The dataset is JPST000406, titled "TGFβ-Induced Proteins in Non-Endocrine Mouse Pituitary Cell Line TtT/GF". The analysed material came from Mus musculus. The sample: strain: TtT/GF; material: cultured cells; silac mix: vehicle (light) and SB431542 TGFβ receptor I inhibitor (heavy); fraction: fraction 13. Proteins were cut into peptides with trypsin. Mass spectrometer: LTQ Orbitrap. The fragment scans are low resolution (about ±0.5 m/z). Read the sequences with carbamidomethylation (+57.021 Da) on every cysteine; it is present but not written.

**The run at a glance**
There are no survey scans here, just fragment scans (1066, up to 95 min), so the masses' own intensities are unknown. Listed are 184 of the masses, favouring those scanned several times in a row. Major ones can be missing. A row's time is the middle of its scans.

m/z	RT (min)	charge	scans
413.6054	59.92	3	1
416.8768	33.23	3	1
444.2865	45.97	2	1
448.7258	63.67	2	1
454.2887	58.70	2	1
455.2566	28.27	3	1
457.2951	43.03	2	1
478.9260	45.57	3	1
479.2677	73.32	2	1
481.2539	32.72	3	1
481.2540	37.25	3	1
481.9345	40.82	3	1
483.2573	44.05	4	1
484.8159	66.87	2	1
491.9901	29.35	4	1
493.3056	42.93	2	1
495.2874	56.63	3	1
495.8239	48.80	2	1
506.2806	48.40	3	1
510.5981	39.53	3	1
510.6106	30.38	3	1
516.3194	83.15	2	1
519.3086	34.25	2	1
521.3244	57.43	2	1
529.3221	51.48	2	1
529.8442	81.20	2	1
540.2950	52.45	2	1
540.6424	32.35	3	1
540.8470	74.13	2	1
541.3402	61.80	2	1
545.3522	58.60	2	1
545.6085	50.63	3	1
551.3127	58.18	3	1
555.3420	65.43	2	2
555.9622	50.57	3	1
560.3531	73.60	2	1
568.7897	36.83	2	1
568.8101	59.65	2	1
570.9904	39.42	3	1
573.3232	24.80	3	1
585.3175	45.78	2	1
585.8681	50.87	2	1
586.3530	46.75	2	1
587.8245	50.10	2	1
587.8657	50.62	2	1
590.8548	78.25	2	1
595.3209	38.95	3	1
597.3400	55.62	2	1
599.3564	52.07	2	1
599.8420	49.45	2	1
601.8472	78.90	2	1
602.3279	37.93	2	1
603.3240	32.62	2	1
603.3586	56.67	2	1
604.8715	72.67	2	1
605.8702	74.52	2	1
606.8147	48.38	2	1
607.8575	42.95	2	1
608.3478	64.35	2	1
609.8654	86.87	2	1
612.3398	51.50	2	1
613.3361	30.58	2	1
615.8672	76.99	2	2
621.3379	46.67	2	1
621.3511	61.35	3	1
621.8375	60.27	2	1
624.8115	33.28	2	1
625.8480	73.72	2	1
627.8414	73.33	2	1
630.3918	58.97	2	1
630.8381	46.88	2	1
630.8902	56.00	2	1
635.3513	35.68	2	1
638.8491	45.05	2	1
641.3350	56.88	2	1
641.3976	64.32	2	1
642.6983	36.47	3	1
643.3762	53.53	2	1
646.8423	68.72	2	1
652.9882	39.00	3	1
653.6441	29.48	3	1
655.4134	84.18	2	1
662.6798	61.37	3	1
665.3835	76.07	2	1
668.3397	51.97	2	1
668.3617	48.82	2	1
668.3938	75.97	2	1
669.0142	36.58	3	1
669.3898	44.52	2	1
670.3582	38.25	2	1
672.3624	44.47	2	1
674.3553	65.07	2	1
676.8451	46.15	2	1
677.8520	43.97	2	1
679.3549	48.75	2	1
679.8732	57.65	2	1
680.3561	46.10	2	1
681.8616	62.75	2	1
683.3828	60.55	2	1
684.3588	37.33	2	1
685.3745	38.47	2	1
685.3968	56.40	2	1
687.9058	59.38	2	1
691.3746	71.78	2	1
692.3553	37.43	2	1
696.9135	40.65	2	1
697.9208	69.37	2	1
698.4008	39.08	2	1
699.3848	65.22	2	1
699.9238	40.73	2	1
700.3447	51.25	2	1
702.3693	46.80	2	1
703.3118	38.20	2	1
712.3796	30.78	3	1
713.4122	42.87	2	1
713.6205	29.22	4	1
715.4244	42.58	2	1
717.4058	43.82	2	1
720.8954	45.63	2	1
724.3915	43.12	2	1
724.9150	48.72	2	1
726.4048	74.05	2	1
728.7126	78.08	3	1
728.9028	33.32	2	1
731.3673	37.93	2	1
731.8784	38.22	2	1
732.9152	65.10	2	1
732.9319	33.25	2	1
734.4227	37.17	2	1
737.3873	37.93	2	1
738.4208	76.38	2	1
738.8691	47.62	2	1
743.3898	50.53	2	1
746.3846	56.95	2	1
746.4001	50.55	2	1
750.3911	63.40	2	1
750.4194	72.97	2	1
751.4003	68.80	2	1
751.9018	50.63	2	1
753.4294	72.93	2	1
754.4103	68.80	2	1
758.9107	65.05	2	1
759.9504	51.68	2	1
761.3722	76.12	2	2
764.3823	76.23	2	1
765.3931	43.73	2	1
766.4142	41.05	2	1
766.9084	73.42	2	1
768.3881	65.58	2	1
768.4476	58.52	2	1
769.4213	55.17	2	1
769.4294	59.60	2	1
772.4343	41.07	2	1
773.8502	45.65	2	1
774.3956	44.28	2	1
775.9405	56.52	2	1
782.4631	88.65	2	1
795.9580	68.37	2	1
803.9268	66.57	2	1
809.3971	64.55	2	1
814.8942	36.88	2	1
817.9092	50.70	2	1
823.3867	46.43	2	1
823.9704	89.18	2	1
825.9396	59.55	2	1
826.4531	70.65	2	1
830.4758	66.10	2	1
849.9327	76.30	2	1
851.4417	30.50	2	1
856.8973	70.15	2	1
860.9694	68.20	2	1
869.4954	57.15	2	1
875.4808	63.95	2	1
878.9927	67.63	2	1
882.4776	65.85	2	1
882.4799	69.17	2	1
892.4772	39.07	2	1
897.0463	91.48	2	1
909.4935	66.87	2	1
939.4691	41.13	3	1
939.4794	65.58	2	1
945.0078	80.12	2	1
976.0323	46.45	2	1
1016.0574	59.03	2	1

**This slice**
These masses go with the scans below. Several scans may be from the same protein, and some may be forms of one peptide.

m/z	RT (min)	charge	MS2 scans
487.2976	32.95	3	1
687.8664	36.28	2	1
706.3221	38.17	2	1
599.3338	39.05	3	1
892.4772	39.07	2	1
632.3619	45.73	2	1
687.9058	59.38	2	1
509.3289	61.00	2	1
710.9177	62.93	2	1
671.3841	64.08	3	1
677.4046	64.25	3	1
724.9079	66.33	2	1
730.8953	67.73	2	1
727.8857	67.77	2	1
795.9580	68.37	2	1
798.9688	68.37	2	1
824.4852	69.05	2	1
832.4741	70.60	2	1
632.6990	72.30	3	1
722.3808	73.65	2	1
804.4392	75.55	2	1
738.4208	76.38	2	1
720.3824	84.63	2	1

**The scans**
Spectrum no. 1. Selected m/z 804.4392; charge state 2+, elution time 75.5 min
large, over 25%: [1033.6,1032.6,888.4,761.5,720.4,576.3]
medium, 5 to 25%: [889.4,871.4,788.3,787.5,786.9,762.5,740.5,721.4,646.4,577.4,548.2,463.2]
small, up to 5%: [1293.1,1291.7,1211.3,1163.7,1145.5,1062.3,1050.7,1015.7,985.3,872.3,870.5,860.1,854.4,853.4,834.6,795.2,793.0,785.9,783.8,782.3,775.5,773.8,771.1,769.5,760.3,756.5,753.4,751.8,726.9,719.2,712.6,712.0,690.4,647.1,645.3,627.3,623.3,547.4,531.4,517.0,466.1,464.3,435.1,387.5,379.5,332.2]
Shortlist:
1. AIFMIPTNPPPTFR(+6) - 99%
From: Serine/threonine-protein kinase 3 (Stk3, Q9JI10) (or a close relative)
Ion assignments: 332.2 b3, 463.2 b4, 464.3 b4 13C, 548.2 a5, 576.3 b5, 577.4 b5 13C, 623.3 y5, 645.3 a6, 720.4 y6, 721.4 y6 13C, 834.6 y7, 870.5 b8-H2O, 871.4 b8-NH3, 872.3 b8-NH3 13C, 888.4 b8, 889.4 b8 13C, 1032.6 y9, 1033.6 y9 13C

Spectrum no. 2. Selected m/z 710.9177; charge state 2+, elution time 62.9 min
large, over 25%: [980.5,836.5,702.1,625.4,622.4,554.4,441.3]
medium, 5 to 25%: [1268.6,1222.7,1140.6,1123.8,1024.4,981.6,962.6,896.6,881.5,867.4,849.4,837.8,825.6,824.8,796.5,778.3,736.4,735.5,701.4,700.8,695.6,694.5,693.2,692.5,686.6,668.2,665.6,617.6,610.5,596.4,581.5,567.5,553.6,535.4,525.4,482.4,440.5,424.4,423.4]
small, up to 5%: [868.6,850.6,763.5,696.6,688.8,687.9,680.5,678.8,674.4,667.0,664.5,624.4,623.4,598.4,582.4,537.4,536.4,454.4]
Shortlist:
1. VVVVQAISALCQK(+6) - 99%
From: Coatomer subunit gamma-1 (Copg1, Q9QZE5)
Ion assignments: 423.4 y3-H2O, 441.3 y3, 525.4 b5, 537.4 y4-NH3, 554.4 y4, 596.4 b6, 625.4 y5, 692.5 b7-NH3, 702.1 precursor-H2O²⁺, 796.5 b8, 825.6 y7, 849.4 b9-H2O, 867.4 b9, 868.6 b9 13C, 896.6 y8, 962.6 b10-H2O, 980.5 b10, 981.6 b10 13C, 1024.4 y9, 1140.6 b11, 1222.7 y11, 1268.6 b12

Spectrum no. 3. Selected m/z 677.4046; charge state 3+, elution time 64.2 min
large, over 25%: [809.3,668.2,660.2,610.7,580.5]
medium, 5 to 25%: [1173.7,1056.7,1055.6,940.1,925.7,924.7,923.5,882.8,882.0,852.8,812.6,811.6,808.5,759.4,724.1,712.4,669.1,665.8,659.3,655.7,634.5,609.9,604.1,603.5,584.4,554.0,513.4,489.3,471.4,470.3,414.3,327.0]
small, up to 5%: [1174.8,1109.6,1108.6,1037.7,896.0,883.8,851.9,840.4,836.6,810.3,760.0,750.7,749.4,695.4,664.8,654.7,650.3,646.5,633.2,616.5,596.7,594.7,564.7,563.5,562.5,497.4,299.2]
Shortlist:
1. K(+6)K(+6)PAGPSVSELIVQAVSSSK(+6) - 99%
From: Histone H1.1 (H1-1, P43275)
Ion assignments: 414.3 y4, 497.4 b10²⁺, 513.4 y5, 554.0 b11²⁺, 563.5 a6, 584.4 y6, 610.7 b12²⁺, 660.2 b13²⁺, 668.2 y13-H2O²⁺, 695.4 y7-NH3, 712.4 y7, 724.1 b14²⁺, 759.4 b15²⁺, 809.3 b16²⁺, 811.6 y8, 812.6 y8 13C, 836.6 a9, 852.8 b17²⁺, 924.7 y9, 925.7 y9 13C, 1037.7 y10

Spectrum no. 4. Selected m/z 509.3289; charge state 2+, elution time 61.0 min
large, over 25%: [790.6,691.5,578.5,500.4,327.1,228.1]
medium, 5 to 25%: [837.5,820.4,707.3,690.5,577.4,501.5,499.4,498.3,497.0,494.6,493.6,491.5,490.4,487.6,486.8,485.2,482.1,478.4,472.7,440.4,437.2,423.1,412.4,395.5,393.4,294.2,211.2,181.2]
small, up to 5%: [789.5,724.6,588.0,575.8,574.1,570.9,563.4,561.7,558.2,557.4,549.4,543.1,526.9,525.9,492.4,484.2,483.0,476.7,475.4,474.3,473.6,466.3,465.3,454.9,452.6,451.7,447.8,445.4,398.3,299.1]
Shortlist:
1. LNVLANVIR(+6) - 99%
From: 2-oxoglutarate dehydrogenase complex component E1 (Ogdh, Q60597)
Ion assignments: 181.2 y1, 211.2 b2-NH3, 228.1 b2, 294.2 y2, 327.1 b3, 393.4 y3, 440.4 b4, 490.4 y4-NH3, 500.4 precursor-H2O²⁺, 578.5 y5, 691.5 y6, 724.6 b7, 790.6 y7, 837.5 b8

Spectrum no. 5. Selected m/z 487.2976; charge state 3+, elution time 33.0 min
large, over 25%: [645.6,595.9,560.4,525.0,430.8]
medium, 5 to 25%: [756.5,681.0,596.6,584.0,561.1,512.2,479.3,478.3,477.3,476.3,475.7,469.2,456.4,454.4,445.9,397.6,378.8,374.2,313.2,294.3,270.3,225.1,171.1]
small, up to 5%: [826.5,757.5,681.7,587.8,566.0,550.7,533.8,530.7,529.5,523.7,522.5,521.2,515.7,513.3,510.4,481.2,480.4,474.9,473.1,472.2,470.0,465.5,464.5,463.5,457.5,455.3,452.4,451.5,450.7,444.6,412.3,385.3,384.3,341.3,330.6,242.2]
Shortlist:
1. VAVAAASK(+6)PHVEIR(+6) - 99%
From: Cellular retinoic acid-binding protein 1 (Crabp1, P62965)
Ion assignments: 171.1 b2, 270.3 b3, 294.3 y2, 313.2 a4, 341.3 b4, 397.6 y11³⁺, 412.3 b5, 430.8 y12³⁺, 445.9 y7²⁺, 454.4 y13³⁺, 522.5 y4, 525.0 y9²⁺, 560.4 y10²⁺, 584.0 b12²⁺, 595.9 y11²⁺, 645.6 y12²⁺, 681.0 y13²⁺, 756.5 y6, 757.5 y6 13C

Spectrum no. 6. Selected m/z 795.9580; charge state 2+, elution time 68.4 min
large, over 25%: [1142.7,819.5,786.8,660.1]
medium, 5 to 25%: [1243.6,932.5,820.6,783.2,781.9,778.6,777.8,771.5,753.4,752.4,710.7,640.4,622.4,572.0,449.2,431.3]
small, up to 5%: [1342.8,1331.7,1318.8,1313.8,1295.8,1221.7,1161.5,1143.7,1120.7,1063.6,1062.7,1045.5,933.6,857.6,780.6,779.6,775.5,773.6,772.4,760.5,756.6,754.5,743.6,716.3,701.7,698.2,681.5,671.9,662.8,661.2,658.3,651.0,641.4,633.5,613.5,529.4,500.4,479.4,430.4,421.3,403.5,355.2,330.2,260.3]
Shortlist:
1. FTVTPSTTQVVGILK - 99%
From: F-actin-capping protein subunit alpha-2 (Capza2, P47754)
Ion assignments: 260.3 y2, 330.2 b3-H2O, 355.2 y3-H2O, 430.4 y4, 431.3 b4-H2O, 449.2 b4, 529.4 y5, 572.0 y11²⁺, 622.4 y12²⁺, 671.9 y13²⁺, 786.8 precursor-H2O²⁺, 857.6 y8, 1045.5 b10-NH3, 1142.7 y11, 1161.5 b11, 1243.6 y12, 1313.8 b13-H2O, 1331.7 b13, 1342.8 y13

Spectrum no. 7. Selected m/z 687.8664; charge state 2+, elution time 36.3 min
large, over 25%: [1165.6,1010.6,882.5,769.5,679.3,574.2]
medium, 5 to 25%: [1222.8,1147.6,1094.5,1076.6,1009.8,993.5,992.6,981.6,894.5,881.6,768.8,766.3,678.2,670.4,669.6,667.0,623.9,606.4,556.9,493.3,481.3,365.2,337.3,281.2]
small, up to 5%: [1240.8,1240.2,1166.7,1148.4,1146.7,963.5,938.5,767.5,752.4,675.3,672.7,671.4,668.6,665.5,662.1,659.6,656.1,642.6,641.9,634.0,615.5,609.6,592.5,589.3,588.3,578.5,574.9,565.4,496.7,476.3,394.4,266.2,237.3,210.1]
Shortlist:
1. GAVHQLCQSLAGK(+6) - 99%
From: Dihydropteridine reductase (Qdpr, Q8BVI4)
Ion assignments: 281.2 y3, 337.3 a4, 365.2 b4, 394.4 y4, 476.3 b5-NH3, 481.3 y5, 493.3 b5, 574.2 y10²⁺, 578.5 a6, 588.3 b6-H2O, 589.3 b6-NH3, 606.4 b6, 609.6 y6, 623.9 y11²⁺, 679.3 precursor-H2O²⁺, 752.4 y7-NH3, 766.3 b7, 767.5 b7 13C, 769.5 y7, 882.5 y8, 894.5 b8, 963.5 b9-H2O, 992.6 y9-H2O, 993.5 y9-NH3, 1010.6 y9, 1076.6 b10-H2O, 1094.5 b10, 1147.6 y10, 1148.4 y10 13C, 1165.6 b11, 1166.7 b11 13C, 1222.8 b12

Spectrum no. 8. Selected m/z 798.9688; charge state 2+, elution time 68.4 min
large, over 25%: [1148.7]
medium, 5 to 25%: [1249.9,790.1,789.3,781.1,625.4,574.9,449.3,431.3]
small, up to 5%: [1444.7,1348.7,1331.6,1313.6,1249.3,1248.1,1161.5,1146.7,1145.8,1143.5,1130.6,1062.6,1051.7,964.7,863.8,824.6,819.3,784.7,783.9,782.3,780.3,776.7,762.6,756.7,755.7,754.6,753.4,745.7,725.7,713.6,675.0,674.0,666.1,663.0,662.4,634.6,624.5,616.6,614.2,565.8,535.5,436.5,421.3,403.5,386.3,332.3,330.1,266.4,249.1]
Relative to scan 6, the neutral mass is about 6.02 Da heavier. Recurring here: that scan's b4 and b11. Moved by the same mass, divided by the ion's charge: that scan's y4 to 436.5, y5 to 535.5, y8 to 863.8, y11 to 1148.7, y11²⁺ to 574.9.
Shortlist:
1. FTVTPSTTQVVGILK(+6) - 99%
From: F-actin-capping protein subunit alpha-2 (Capza2, P47754)
Ion assignments: 330.1 b3-H2O, 421.3 a4, 431.3 b4-H2O, 436.5 y4, 449.3 b4, 535.5 y5, 574.9 y11²⁺, 625.4 y12²⁺, 666.1 y13-H2O²⁺, 675.0 y13²⁺, 762.6 y7, 790.1 precursor-H2O²⁺, 863.8 y8, 964.7 y9, 1051.7 y10, 1130.6 y11-H2O, 1143.5 b11-H2O, 1148.7 y11, 1161.5 b11, 1249.9 y12, 1313.6 b13-H2O, 1348.7 y13

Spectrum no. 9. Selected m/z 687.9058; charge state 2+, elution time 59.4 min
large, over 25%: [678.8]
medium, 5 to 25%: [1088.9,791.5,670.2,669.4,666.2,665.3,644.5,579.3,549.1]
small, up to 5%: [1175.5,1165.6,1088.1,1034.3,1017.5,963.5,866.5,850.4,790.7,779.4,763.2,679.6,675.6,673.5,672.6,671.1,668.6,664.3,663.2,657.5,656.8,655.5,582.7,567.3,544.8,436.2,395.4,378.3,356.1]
Shortlist:
1. QASPSIVIALAGNK(+6) - 90%
From: Ras-related protein Rab-5B (Rab5b, P61021)
Ion assignments: 395.4 y4, 544.8 y11²⁺, 579.3 y6, 655.5 a7, 665.3 b7-H2O, 666.2 b7-NH3, 678.8 precursor-H2O²⁺, 779.4 b8-NH3, 791.5 y8, 963.5 b10-NH3, 1088.9 y11

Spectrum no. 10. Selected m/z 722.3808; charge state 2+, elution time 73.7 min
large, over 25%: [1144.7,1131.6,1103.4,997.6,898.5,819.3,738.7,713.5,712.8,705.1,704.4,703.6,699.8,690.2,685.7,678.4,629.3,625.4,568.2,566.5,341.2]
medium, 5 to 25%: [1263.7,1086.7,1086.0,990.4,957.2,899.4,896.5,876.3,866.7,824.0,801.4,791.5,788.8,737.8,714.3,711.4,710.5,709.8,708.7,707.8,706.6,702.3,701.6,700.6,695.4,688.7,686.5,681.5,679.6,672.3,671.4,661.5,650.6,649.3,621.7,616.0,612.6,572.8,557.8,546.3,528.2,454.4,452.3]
Shortlist:
1. SVLFVCLGNICR(+6) - 99%
From: Low molecular weight phosphotyrosine protein phosphatase (Acp1, Q9D358)
Ion assignments: 341.2 y2, 454.4 y3, 528.2 b5-H2O, 546.3 b5, 568.2 y4, 572.8 y9²⁺, 625.4 y5, 629.3 y10²⁺, 706.6 b6, 713.5 precursor-H2O²⁺, 738.7 y6, 801.4 b7-H2O, 819.3 b7, 876.3 b8, 898.5 y7, 899.4 y7 13C, 990.4 b9, 997.6 y8, 1086.7 b10-NH3, 1103.4 b10, 1144.7 y9, 1263.7 b11

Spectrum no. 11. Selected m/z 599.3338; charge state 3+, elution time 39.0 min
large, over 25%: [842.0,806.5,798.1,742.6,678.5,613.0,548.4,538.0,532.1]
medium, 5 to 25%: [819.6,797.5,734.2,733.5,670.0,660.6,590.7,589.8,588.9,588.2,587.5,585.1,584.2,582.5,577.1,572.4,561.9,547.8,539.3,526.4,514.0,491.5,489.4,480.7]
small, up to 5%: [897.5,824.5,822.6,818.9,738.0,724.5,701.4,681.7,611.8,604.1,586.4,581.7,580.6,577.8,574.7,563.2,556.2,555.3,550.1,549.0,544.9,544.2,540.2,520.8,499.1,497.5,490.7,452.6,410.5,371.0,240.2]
Shortlist:
1. LAQQMENR(+6)PSVQAALK(+6) - 99%
From: Chromatin target of PRMT1 protein (Chtop, Q9CY57)
Ion assignments: 480.7 b8-NH3²⁺ or b8-H2O²⁺, 491.5 y9²⁺, 538.0 b9²⁺ or y14³⁺, 548.4 y10²⁺, 572.4 b5 or b10-H2O²⁺, 613.0 y11²⁺, 678.5 y12²⁺, 701.4 b6, 733.5 y13-H2O²⁺, 742.6 y13²⁺, 797.5 y14-H2O²⁺ or b7-H2O, 806.5 y14²⁺, 819.6 y8, 822.6 b15²⁺, 842.0 y15²⁺

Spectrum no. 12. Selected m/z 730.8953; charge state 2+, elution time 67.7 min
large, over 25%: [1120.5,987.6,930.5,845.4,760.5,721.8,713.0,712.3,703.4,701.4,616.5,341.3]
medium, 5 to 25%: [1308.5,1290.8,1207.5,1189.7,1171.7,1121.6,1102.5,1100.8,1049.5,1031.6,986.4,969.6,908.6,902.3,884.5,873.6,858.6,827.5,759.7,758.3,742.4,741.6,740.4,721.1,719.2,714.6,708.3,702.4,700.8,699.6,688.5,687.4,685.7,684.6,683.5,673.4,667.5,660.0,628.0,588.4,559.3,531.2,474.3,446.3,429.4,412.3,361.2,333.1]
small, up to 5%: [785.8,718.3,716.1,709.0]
Shortlist:
1. AAFALGGLGSGFASTK(+6) - 99%
From: Multifunctional protein CAD (Cad, B2RQC6)
Ion assignments: 333.1 a4, 341.3 y3, 361.2 b4, 412.3 y4, 446.3 a5, 474.3 b5, 531.2 b6, 559.3 y5, 588.4 b7, 616.5 y6, 660.0 y14²⁺, 683.5 b8-H2O, 684.6 b8-H2O 13C, 701.4 b8, 702.4 b8 13C, 703.4 y7, 721.8 precursor-H2O²⁺, 740.4 b9-H2O, 742.4 y8-H2O, 758.3 b9, 760.5 y8, 827.5 b10-H2O, 845.4 b10, 873.6 y9, 884.5 b11-H2O, 902.3 b11, 930.5 y10, 969.6 y11-H2O, 987.6 y11, 1031.6 b12-H2O, 1049.5 b12, 1100.8 y12, 1102.5 b13-H2O, 1120.5 b13, 1121.6 b13 13C, 1171.7 y13, 1189.7 b14-H2O, 1207.5 b14, 1290.8 b15-H2O, 1308.5 b15

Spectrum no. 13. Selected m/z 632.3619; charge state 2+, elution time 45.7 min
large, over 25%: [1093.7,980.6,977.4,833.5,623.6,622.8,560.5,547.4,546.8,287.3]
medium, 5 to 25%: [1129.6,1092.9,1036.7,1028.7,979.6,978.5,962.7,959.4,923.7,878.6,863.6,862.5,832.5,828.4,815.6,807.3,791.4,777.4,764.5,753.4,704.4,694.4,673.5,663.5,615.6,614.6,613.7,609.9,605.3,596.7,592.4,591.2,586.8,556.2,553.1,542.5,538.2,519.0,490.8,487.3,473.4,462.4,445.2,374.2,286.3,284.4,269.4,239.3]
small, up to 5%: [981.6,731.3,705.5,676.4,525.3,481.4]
Shortlist:
1. AVIFCLSADK(+6)K(+6) - 99%
From: Destrin (Dstn, Q9R0P5)
Ion assignments: 269.4 y2-H2O, 287.3 y2, 473.4 y4, 490.8 y8²⁺, 542.5 y5-H2O, 547.4 y9²⁺, 560.5 y5, 623.6 precursor-H2O²⁺, 673.5 y6, 676.4 a6, 704.4 b6, 705.5 b6 13C, 791.4 b7, 815.6 y7-H2O, 833.5 y7, 862.5 b8, 959.4 b9-H2O, 977.4 b9, 978.5 b9 13C, 980.6 y8, 981.6 y8 13C, 1093.7 y9

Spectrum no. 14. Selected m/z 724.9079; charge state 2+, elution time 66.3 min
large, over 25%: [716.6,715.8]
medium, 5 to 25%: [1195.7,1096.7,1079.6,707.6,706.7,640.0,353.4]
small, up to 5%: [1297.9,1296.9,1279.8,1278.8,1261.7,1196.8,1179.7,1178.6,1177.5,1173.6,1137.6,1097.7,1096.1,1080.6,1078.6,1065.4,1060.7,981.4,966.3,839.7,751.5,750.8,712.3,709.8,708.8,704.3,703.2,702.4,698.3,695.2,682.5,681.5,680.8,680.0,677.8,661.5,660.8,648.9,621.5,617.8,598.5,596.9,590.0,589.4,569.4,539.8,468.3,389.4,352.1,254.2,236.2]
Shortlist:
1. QFLFR(+6)PWDVTK(+6) - 99%
From: Ubiquitin-like modifier-activating enzyme 1 (Uba1, Q02053)
Ion assignments: 353.4 y3, 648.9 b10²⁺, 681.5 b5-NH3, 715.8 precursor-H2O²⁺, 751.5 y6, 1060.7 y8, 1078.6 b8-H2O, 1079.6 b8-NH3, 1080.6 b8-NH3 13C, 1096.7 b8, 1097.7 b8 13C, 1173.6 y9, 1178.6 b9-NH3, 1179.7 b9-NH3 13C, 1195.7 b9, 1196.8 b9 13C, 1279.8 b10-NH3, 1296.9 b10, 1297.9 b10 13C

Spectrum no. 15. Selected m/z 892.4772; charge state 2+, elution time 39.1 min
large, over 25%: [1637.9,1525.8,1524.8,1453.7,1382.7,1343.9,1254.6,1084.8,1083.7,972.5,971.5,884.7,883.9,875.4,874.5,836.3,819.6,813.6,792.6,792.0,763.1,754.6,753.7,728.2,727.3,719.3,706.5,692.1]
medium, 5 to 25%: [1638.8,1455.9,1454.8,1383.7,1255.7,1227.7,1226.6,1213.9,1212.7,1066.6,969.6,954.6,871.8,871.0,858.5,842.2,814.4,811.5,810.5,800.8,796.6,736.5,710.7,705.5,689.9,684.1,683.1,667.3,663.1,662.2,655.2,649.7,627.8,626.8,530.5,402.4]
Shortlist:
1. LAQQMENRPSVQAALK - 99%
From: Chromatin target of PRMT1 protein (Chtop, Q9CY57)
Ion assignments: 402.4 y4, 530.5 y5, 692.1 b12²⁺, 736.5 y13²⁺, 763.1 b14²⁺, 813.6 y8, 814.4 y8 13C, 819.6 b15²⁺, 883.9 precursor-H2O²⁺, 969.6 y9, 971.5 b8, 972.5 b8 13C, 1066.6 y10-NH3, 1083.7 y10, 1084.8 y10 13C, 1212.7 y11, 1213.9 y11 13C, 1226.6 a11, 1254.6 b11, 1255.7 b11 13C, 1343.9 y12, 1382.7 b12, 1383.7 b12 13C, 1453.7 b13, 1524.8 b14, 1525.8 b14 13C, 1637.9 b15, 1638.8 b15 13C

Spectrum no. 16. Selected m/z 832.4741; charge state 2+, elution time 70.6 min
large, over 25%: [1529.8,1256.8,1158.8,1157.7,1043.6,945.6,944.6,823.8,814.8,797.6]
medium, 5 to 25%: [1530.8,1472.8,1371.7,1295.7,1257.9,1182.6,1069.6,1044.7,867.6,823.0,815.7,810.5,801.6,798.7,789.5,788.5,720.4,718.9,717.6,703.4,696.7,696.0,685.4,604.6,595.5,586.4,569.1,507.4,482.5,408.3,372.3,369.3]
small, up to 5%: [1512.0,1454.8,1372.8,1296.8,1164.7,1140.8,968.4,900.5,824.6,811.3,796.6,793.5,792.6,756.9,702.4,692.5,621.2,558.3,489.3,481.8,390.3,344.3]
Shortlist:
1. K(+6)GTDVNVFTTILTSR(+6) - 99%
From: Annexin A1 (Anxa1, P10107)
Ion assignments: 369.3 y3, 390.3 b4-H2O, 408.3 b4, 482.5 y4, 489.3 b5-H2O, 507.4 b5, 595.5 y5, 621.2 b6, 692.5 a7, 696.7 y6, 702.4 b7-H2O, 703.4 b7-NH3, 720.4 b7, 797.6 y7, 798.7 y7 13C, 823.8 precursor-H2O²⁺, 867.6 b8, 944.6 y8, 945.6 y8 13C, 1043.6 y9, 1044.7 y9 13C, 1069.6 b10, 1140.8 y10-NH3, 1157.7 y10, 1158.8 y10 13C, 1164.7 b11-H2O, 1182.6 b11, 1256.8 y11, 1257.9 y11 13C, 1295.7 b12, 1296.8 b12 13C, 1371.7 y12, 1372.8 y12 13C, 1454.8 y13-H2O, 1472.8 y13, 1512.0 y14-H2O, 1529.8 y14, 1530.8 y14 13C

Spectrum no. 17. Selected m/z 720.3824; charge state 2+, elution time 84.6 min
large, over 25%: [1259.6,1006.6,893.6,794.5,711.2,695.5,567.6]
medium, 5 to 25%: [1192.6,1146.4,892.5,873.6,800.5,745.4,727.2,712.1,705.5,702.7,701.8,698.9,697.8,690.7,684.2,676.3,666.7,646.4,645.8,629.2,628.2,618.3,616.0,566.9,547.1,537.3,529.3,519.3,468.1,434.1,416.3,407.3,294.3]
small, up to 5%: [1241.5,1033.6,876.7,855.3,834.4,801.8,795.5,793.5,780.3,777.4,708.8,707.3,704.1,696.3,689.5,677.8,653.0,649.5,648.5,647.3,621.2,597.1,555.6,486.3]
Shortlist:
1. CSWLVVQCLLR(+6) - 99%
From: Farnesyl pyrophosphate synthase (Fdps, Q920E5)
Ion assignments: 294.3 y2, 407.3 y3, 416.3 b3-H2O, 434.1 b3, 519.3 a4, 529.3 b4-H2O, 547.1 b4, 567.6 y4, 597.1 y9²⁺, 618.3 a5, 628.2 b5-H2O, 629.2 b5-H2O 13C, 646.4 b5, 647.3 b5 13C, 695.5 y5, 711.2 precursor-H2O²⁺, 727.2 b6-H2O, 745.4 b6, 777.4 y6-NH3, 794.5 y6, 795.5 y6 13C, 855.3 b7-H2O, 873.6 b7, 893.6 y7, 1006.6 y8, 1033.6 b8, 1146.4 b9, 1192.6 y9, 1241.5 b10-H2O, 1259.6 b10

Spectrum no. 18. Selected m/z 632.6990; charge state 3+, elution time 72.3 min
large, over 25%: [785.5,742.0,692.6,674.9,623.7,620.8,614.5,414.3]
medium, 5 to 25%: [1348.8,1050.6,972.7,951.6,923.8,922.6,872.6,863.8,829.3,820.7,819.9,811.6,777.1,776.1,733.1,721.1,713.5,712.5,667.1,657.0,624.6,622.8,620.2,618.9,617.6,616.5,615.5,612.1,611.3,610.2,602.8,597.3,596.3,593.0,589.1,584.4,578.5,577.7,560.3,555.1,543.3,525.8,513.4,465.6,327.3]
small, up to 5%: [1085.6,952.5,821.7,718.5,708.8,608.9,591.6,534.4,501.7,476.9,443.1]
Relative to scan 3, this peptide measures about 134.12 Da lighter. Shared peaks include that scan's y4, y5, y6, y7 and y8. Shifted by that mass, divided by the ion's charge: scan 3's b12²⁺ to 543.3 (b11²⁺ here), b13²⁺ to 593.0 (b12²⁺ here), b14²⁺ to 657.0 (b13²⁺ here), b15²⁺ to 692.6 (b14²⁺ here), b16²⁺ to 742.0 (b15²⁺ here).
Shortlist:
1. K(+6)PAGPSVSELIVQAVSSSK(+6) - 99%
From: Histone H1.1 (H1-1, P43275)
Ion assignments: 327.3 y3, 414.3 y4, 513.4 y5, 534.4 b11-H2O²⁺, 543.3 b11²⁺, 584.4 y6, 593.0 b12²⁺, 657.0 b13²⁺, 692.6 b14²⁺, 712.5 y7, 733.1 b15-H2O²⁺, 742.0 b15²⁺, 785.5 b16²⁺, 811.6 y8, 829.3 b17²⁺, 872.6 b18²⁺ or y18-H2O²⁺, 972.7 b10, 1085.6 b11

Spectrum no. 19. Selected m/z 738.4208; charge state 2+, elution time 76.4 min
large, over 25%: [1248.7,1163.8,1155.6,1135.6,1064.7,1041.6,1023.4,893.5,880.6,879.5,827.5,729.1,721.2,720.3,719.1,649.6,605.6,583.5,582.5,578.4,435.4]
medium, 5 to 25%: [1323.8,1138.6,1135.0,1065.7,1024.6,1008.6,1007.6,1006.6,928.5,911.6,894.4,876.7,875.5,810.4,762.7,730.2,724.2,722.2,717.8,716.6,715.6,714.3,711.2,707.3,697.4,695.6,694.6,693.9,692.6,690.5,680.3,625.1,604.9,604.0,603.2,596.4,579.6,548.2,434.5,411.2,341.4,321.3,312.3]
Shortlist:
1. NLINQMLTINPAK(+6) - 99%
From: Calcium/calmodulin-dependent protein kinase type II subunit gamma (Camk2g, Q923T9) (or a close relative)
Ion assignments: 321.3 y3, 341.4 b3, 435.4 y4, 625.1 y11²⁺, 649.6 y6, 697.4 b6-NH3, 714.3 b6, 729.1 precursor-H2O²⁺, 810.4 b7-NH3, 827.5 b7, 875.5 y8-H2O, 876.7 y8-H2O 13C, 893.5 y8, 894.4 y8 13C, 911.6 b8-NH3, 928.5 b8, 1041.6 b9, 1135.6 y10, 1138.6 b10-NH3, 1155.6 b10, 1248.7 y11, 1323.8 b12

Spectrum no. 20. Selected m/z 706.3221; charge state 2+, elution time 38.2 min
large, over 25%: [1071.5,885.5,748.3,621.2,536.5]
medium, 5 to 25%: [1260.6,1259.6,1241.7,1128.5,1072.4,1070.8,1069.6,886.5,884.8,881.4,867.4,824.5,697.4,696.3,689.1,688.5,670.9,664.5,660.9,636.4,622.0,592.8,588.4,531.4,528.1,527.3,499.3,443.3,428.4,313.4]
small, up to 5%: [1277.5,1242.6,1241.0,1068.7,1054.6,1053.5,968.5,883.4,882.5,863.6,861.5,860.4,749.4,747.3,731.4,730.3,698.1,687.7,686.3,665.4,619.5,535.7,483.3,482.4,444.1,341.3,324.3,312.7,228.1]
Shortlist:
1. AVGIWHCGSCMK(+6) - 99%
From: Large ribosomal subunit protein eL43 (Rpl37a, P61514)
Ion assignments: 228.1 b3, 313.4 a4, 341.3 b4, 443.3 y7²⁺, 499.3 a5, 527.3 b5, 531.4 y4, 536.5 y8²⁺, 588.4 y5, 592.8 y9²⁺, 621.2 y10²⁺, 636.4 a6, 664.5 b6, 665.4 b6 13C, 670.9 y11²⁺, 697.4 precursor-H2O²⁺, 730.3 y6-H2O, 731.4 y6-NH3, 748.3 y6, 749.4 y6 13C, 824.5 b7, 863.6 b8-H2O, 867.4 y7-H2O, 881.4 b8, 882.5 b8 13C, 885.5 y7, 886.5 y7 13C, 968.5 b9, 1053.5 y8-H2O, 1071.5 y8, 1072.4 y8 13C, 1128.5 b10, 1241.7 y10, 1242.6 y10 13C, 1259.6 b11, 1260.6 b11 13C

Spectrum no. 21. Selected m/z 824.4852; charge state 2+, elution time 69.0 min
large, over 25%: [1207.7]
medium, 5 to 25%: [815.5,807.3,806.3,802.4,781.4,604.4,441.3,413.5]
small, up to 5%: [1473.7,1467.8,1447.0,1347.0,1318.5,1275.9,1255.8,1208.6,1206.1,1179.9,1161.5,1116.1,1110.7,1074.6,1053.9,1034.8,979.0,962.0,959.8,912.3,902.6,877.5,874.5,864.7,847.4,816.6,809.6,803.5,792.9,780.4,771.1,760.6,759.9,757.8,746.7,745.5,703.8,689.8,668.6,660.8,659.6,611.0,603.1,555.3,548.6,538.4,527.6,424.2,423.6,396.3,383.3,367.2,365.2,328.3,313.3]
Shortlist:
1. AGQAIPGPPLGPILGQR(+6) - 99%
From: Large ribosomal subunit protein uL11m (Mrpl11, Q9CQF0)
Ion assignments: 328.3 b4, 413.5 a5, 424.2 b5-NH3, 441.3 b5, 527.6 y10²⁺, 538.4 b6, 604.4 y12²⁺, 746.7 y7, 815.5 precursor-H2O²⁺, 902.6 b10, 1053.9 y10, 1207.7 y12, 1208.6 y12 13C, 1467.8 b16

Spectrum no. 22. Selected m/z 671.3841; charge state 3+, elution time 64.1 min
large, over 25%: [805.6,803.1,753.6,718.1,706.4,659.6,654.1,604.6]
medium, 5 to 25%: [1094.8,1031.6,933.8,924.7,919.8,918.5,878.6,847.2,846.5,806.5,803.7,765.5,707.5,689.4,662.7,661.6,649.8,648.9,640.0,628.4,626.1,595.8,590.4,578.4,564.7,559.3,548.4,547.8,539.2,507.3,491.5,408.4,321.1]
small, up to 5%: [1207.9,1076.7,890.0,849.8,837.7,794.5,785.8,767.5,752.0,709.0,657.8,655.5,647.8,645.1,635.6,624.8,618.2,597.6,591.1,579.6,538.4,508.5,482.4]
Shortlist:
1. KKPAGPSVSELIVQAVSSSK - 99%
From: Histone H1.1 (H1-1, P43275)
Ion assignments: 408.4 y4 or b4-NH3, 482.4 b5, 491.5 b10²⁺, 507.3 y5, 508.5 y5 13C, 547.8 b11²⁺, 578.4 y6, 604.6 b12²⁺, 654.1 b13²⁺, 689.4 y7-NH3, 706.4 y7, 707.5 y7 13C, 718.1 b14²⁺, 753.6 b15²⁺, 765.5 b8, 803.1 b16²⁺, 805.6 y8, 806.5 y8 13C, 846.5 b17²⁺, 878.6 y18²⁺, 890.0 b18²⁺, 918.5 y9, 933.8 b19²⁺ or y19-H2O²⁺, 1031.6 y10, 1076.7 b11-H2O, 1094.8 b11, 1207.9 b12

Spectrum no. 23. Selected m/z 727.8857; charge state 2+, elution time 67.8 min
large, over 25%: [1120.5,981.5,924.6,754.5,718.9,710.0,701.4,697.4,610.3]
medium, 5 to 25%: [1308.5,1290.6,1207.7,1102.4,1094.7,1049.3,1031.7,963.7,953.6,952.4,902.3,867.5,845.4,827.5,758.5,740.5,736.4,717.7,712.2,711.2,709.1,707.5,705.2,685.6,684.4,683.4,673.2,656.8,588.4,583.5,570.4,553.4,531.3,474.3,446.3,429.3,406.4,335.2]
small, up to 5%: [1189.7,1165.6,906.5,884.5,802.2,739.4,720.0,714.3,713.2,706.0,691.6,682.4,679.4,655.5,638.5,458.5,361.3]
Compared with scan 12, the neutral mass is about 6.02 Da lighter. The peaks in common include that scan's b6, b7, b8, b9, b10, b13, b14 and b15. Shifted by that mass: scan 12's y3 to 335.2, y4 to 406.4, y5 to 553.4, y6 to 610.3, y7 to 697.4.
Shortlist:
1. AAFALGGLGSGFASTK - 99%
From: Multifunctional protein CAD (Cad, B2RQC6)
Ion assignments: 335.2 y3, 361.3 b4, 406.4 y4, 446.3 a5, 474.3 b5, 531.3 b6, 553.4 y5, 570.4 b7-H2O, 583.5 y13²⁺, 588.4 b7, 610.3 y6, 656.8 y14²⁺, 679.4 y7-H2O, 683.4 b8-H2O, 684.4 b8-H2O 13C, 697.4 y7, 701.4 b8, 718.9 precursor-H2O²⁺, 736.4 y8-H2O, 754.5 y8, 758.5 b9, 827.5 b10-H2O, 845.4 b10, 867.5 y9, 884.5 b11-H2O, 906.5 y10-H2O, 924.6 y10, 981.5 y11, 1094.7 y12, 1120.5 b13, 1165.6 y13, 1189.7 b14-H2O, 1207.7 b14, 1290.6 b15-H2O, 1308.5 b15

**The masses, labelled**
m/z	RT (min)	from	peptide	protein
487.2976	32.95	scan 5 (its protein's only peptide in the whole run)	VAVAAASK(+6)PHVEIR(+6)	Crabp1 (rests on one peptide)
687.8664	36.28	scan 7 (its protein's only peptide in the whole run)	GAVHQLCQSLAGK(+6)	Qdpr (rests on one peptide)
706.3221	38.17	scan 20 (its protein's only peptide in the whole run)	AVGIWHCGSCMK(+6)	Rpl37a (rests on one peptide)
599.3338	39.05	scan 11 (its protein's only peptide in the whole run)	LAQQMENR(+6)PSVQAALK(+6)	Chtop (rests on one peptide)
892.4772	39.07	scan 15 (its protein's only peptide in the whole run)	LAQQMENRPSVQAALK	Chtop (rests on one peptide)
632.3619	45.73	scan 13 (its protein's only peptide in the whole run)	AVIFCLSADK(+6)K(+6)	Dstn (rests on one peptide)
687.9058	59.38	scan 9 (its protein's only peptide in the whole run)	QASPSIVIALAGNK(+6)	Rab5b (rests on one peptide)
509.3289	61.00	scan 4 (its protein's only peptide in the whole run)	LNVLANVIR(+6)	Ogdh (rests on one peptide)
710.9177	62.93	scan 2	VVVVQAISALCQK(+6)	Copg1
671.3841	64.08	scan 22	KKPAGPSVSELIVQAVSSSK	H1-1
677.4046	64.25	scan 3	K(+6)K(+6)PAGPSVSELIVQAVSSSK(+6)	H1-1
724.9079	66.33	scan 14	QFLFR(+6)PWDVTK(+6)	Uba1
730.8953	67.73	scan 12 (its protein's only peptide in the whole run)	AAFALGGLGSGFASTK(+6)	Cad (rests on one peptide)
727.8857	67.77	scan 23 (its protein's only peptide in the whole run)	AAFALGGLGSGFASTK	Cad (rests on one peptide)
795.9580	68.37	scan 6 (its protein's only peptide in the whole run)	FTVTPSTTQVVGILK	Capza2 (rests on one peptide)
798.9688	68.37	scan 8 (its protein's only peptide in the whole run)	FTVTPSTTQVVGILK(+6)	Capza2 (rests on one peptide)
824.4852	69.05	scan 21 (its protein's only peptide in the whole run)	AGQAIPGPPLGPILGQR(+6)	Mrpl11 (rests on one peptide)
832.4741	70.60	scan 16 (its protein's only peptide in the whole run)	K(+6)GTDVNVFTTILTSR(+6)	Anxa1 (rests on one peptide)
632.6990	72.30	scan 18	K(+6)PAGPSVSELIVQAVSSSK(+6)	H1-1
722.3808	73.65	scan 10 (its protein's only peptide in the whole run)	SVLFVCLGNICR(+6)	Acp1 (rests on one peptide)
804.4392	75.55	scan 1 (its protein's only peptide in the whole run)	AIFMIPTNPPPTFR(+6)	Stk3 (or a close relative) (rests on one peptide)
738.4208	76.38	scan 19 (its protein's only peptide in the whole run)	NLINQMLTINPAK(+6)	Camk2g (or a close relative) (rests on one peptide)
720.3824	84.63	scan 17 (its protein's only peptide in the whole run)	CSWLVVQCLLR(+6)	Fdps (rests on one peptide)

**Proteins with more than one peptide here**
- Scans 3, 18 and 22: 2 peptides of Histone H1.1 (H1-1, P43275). These scans cover residues 35-54 of its 213 residues.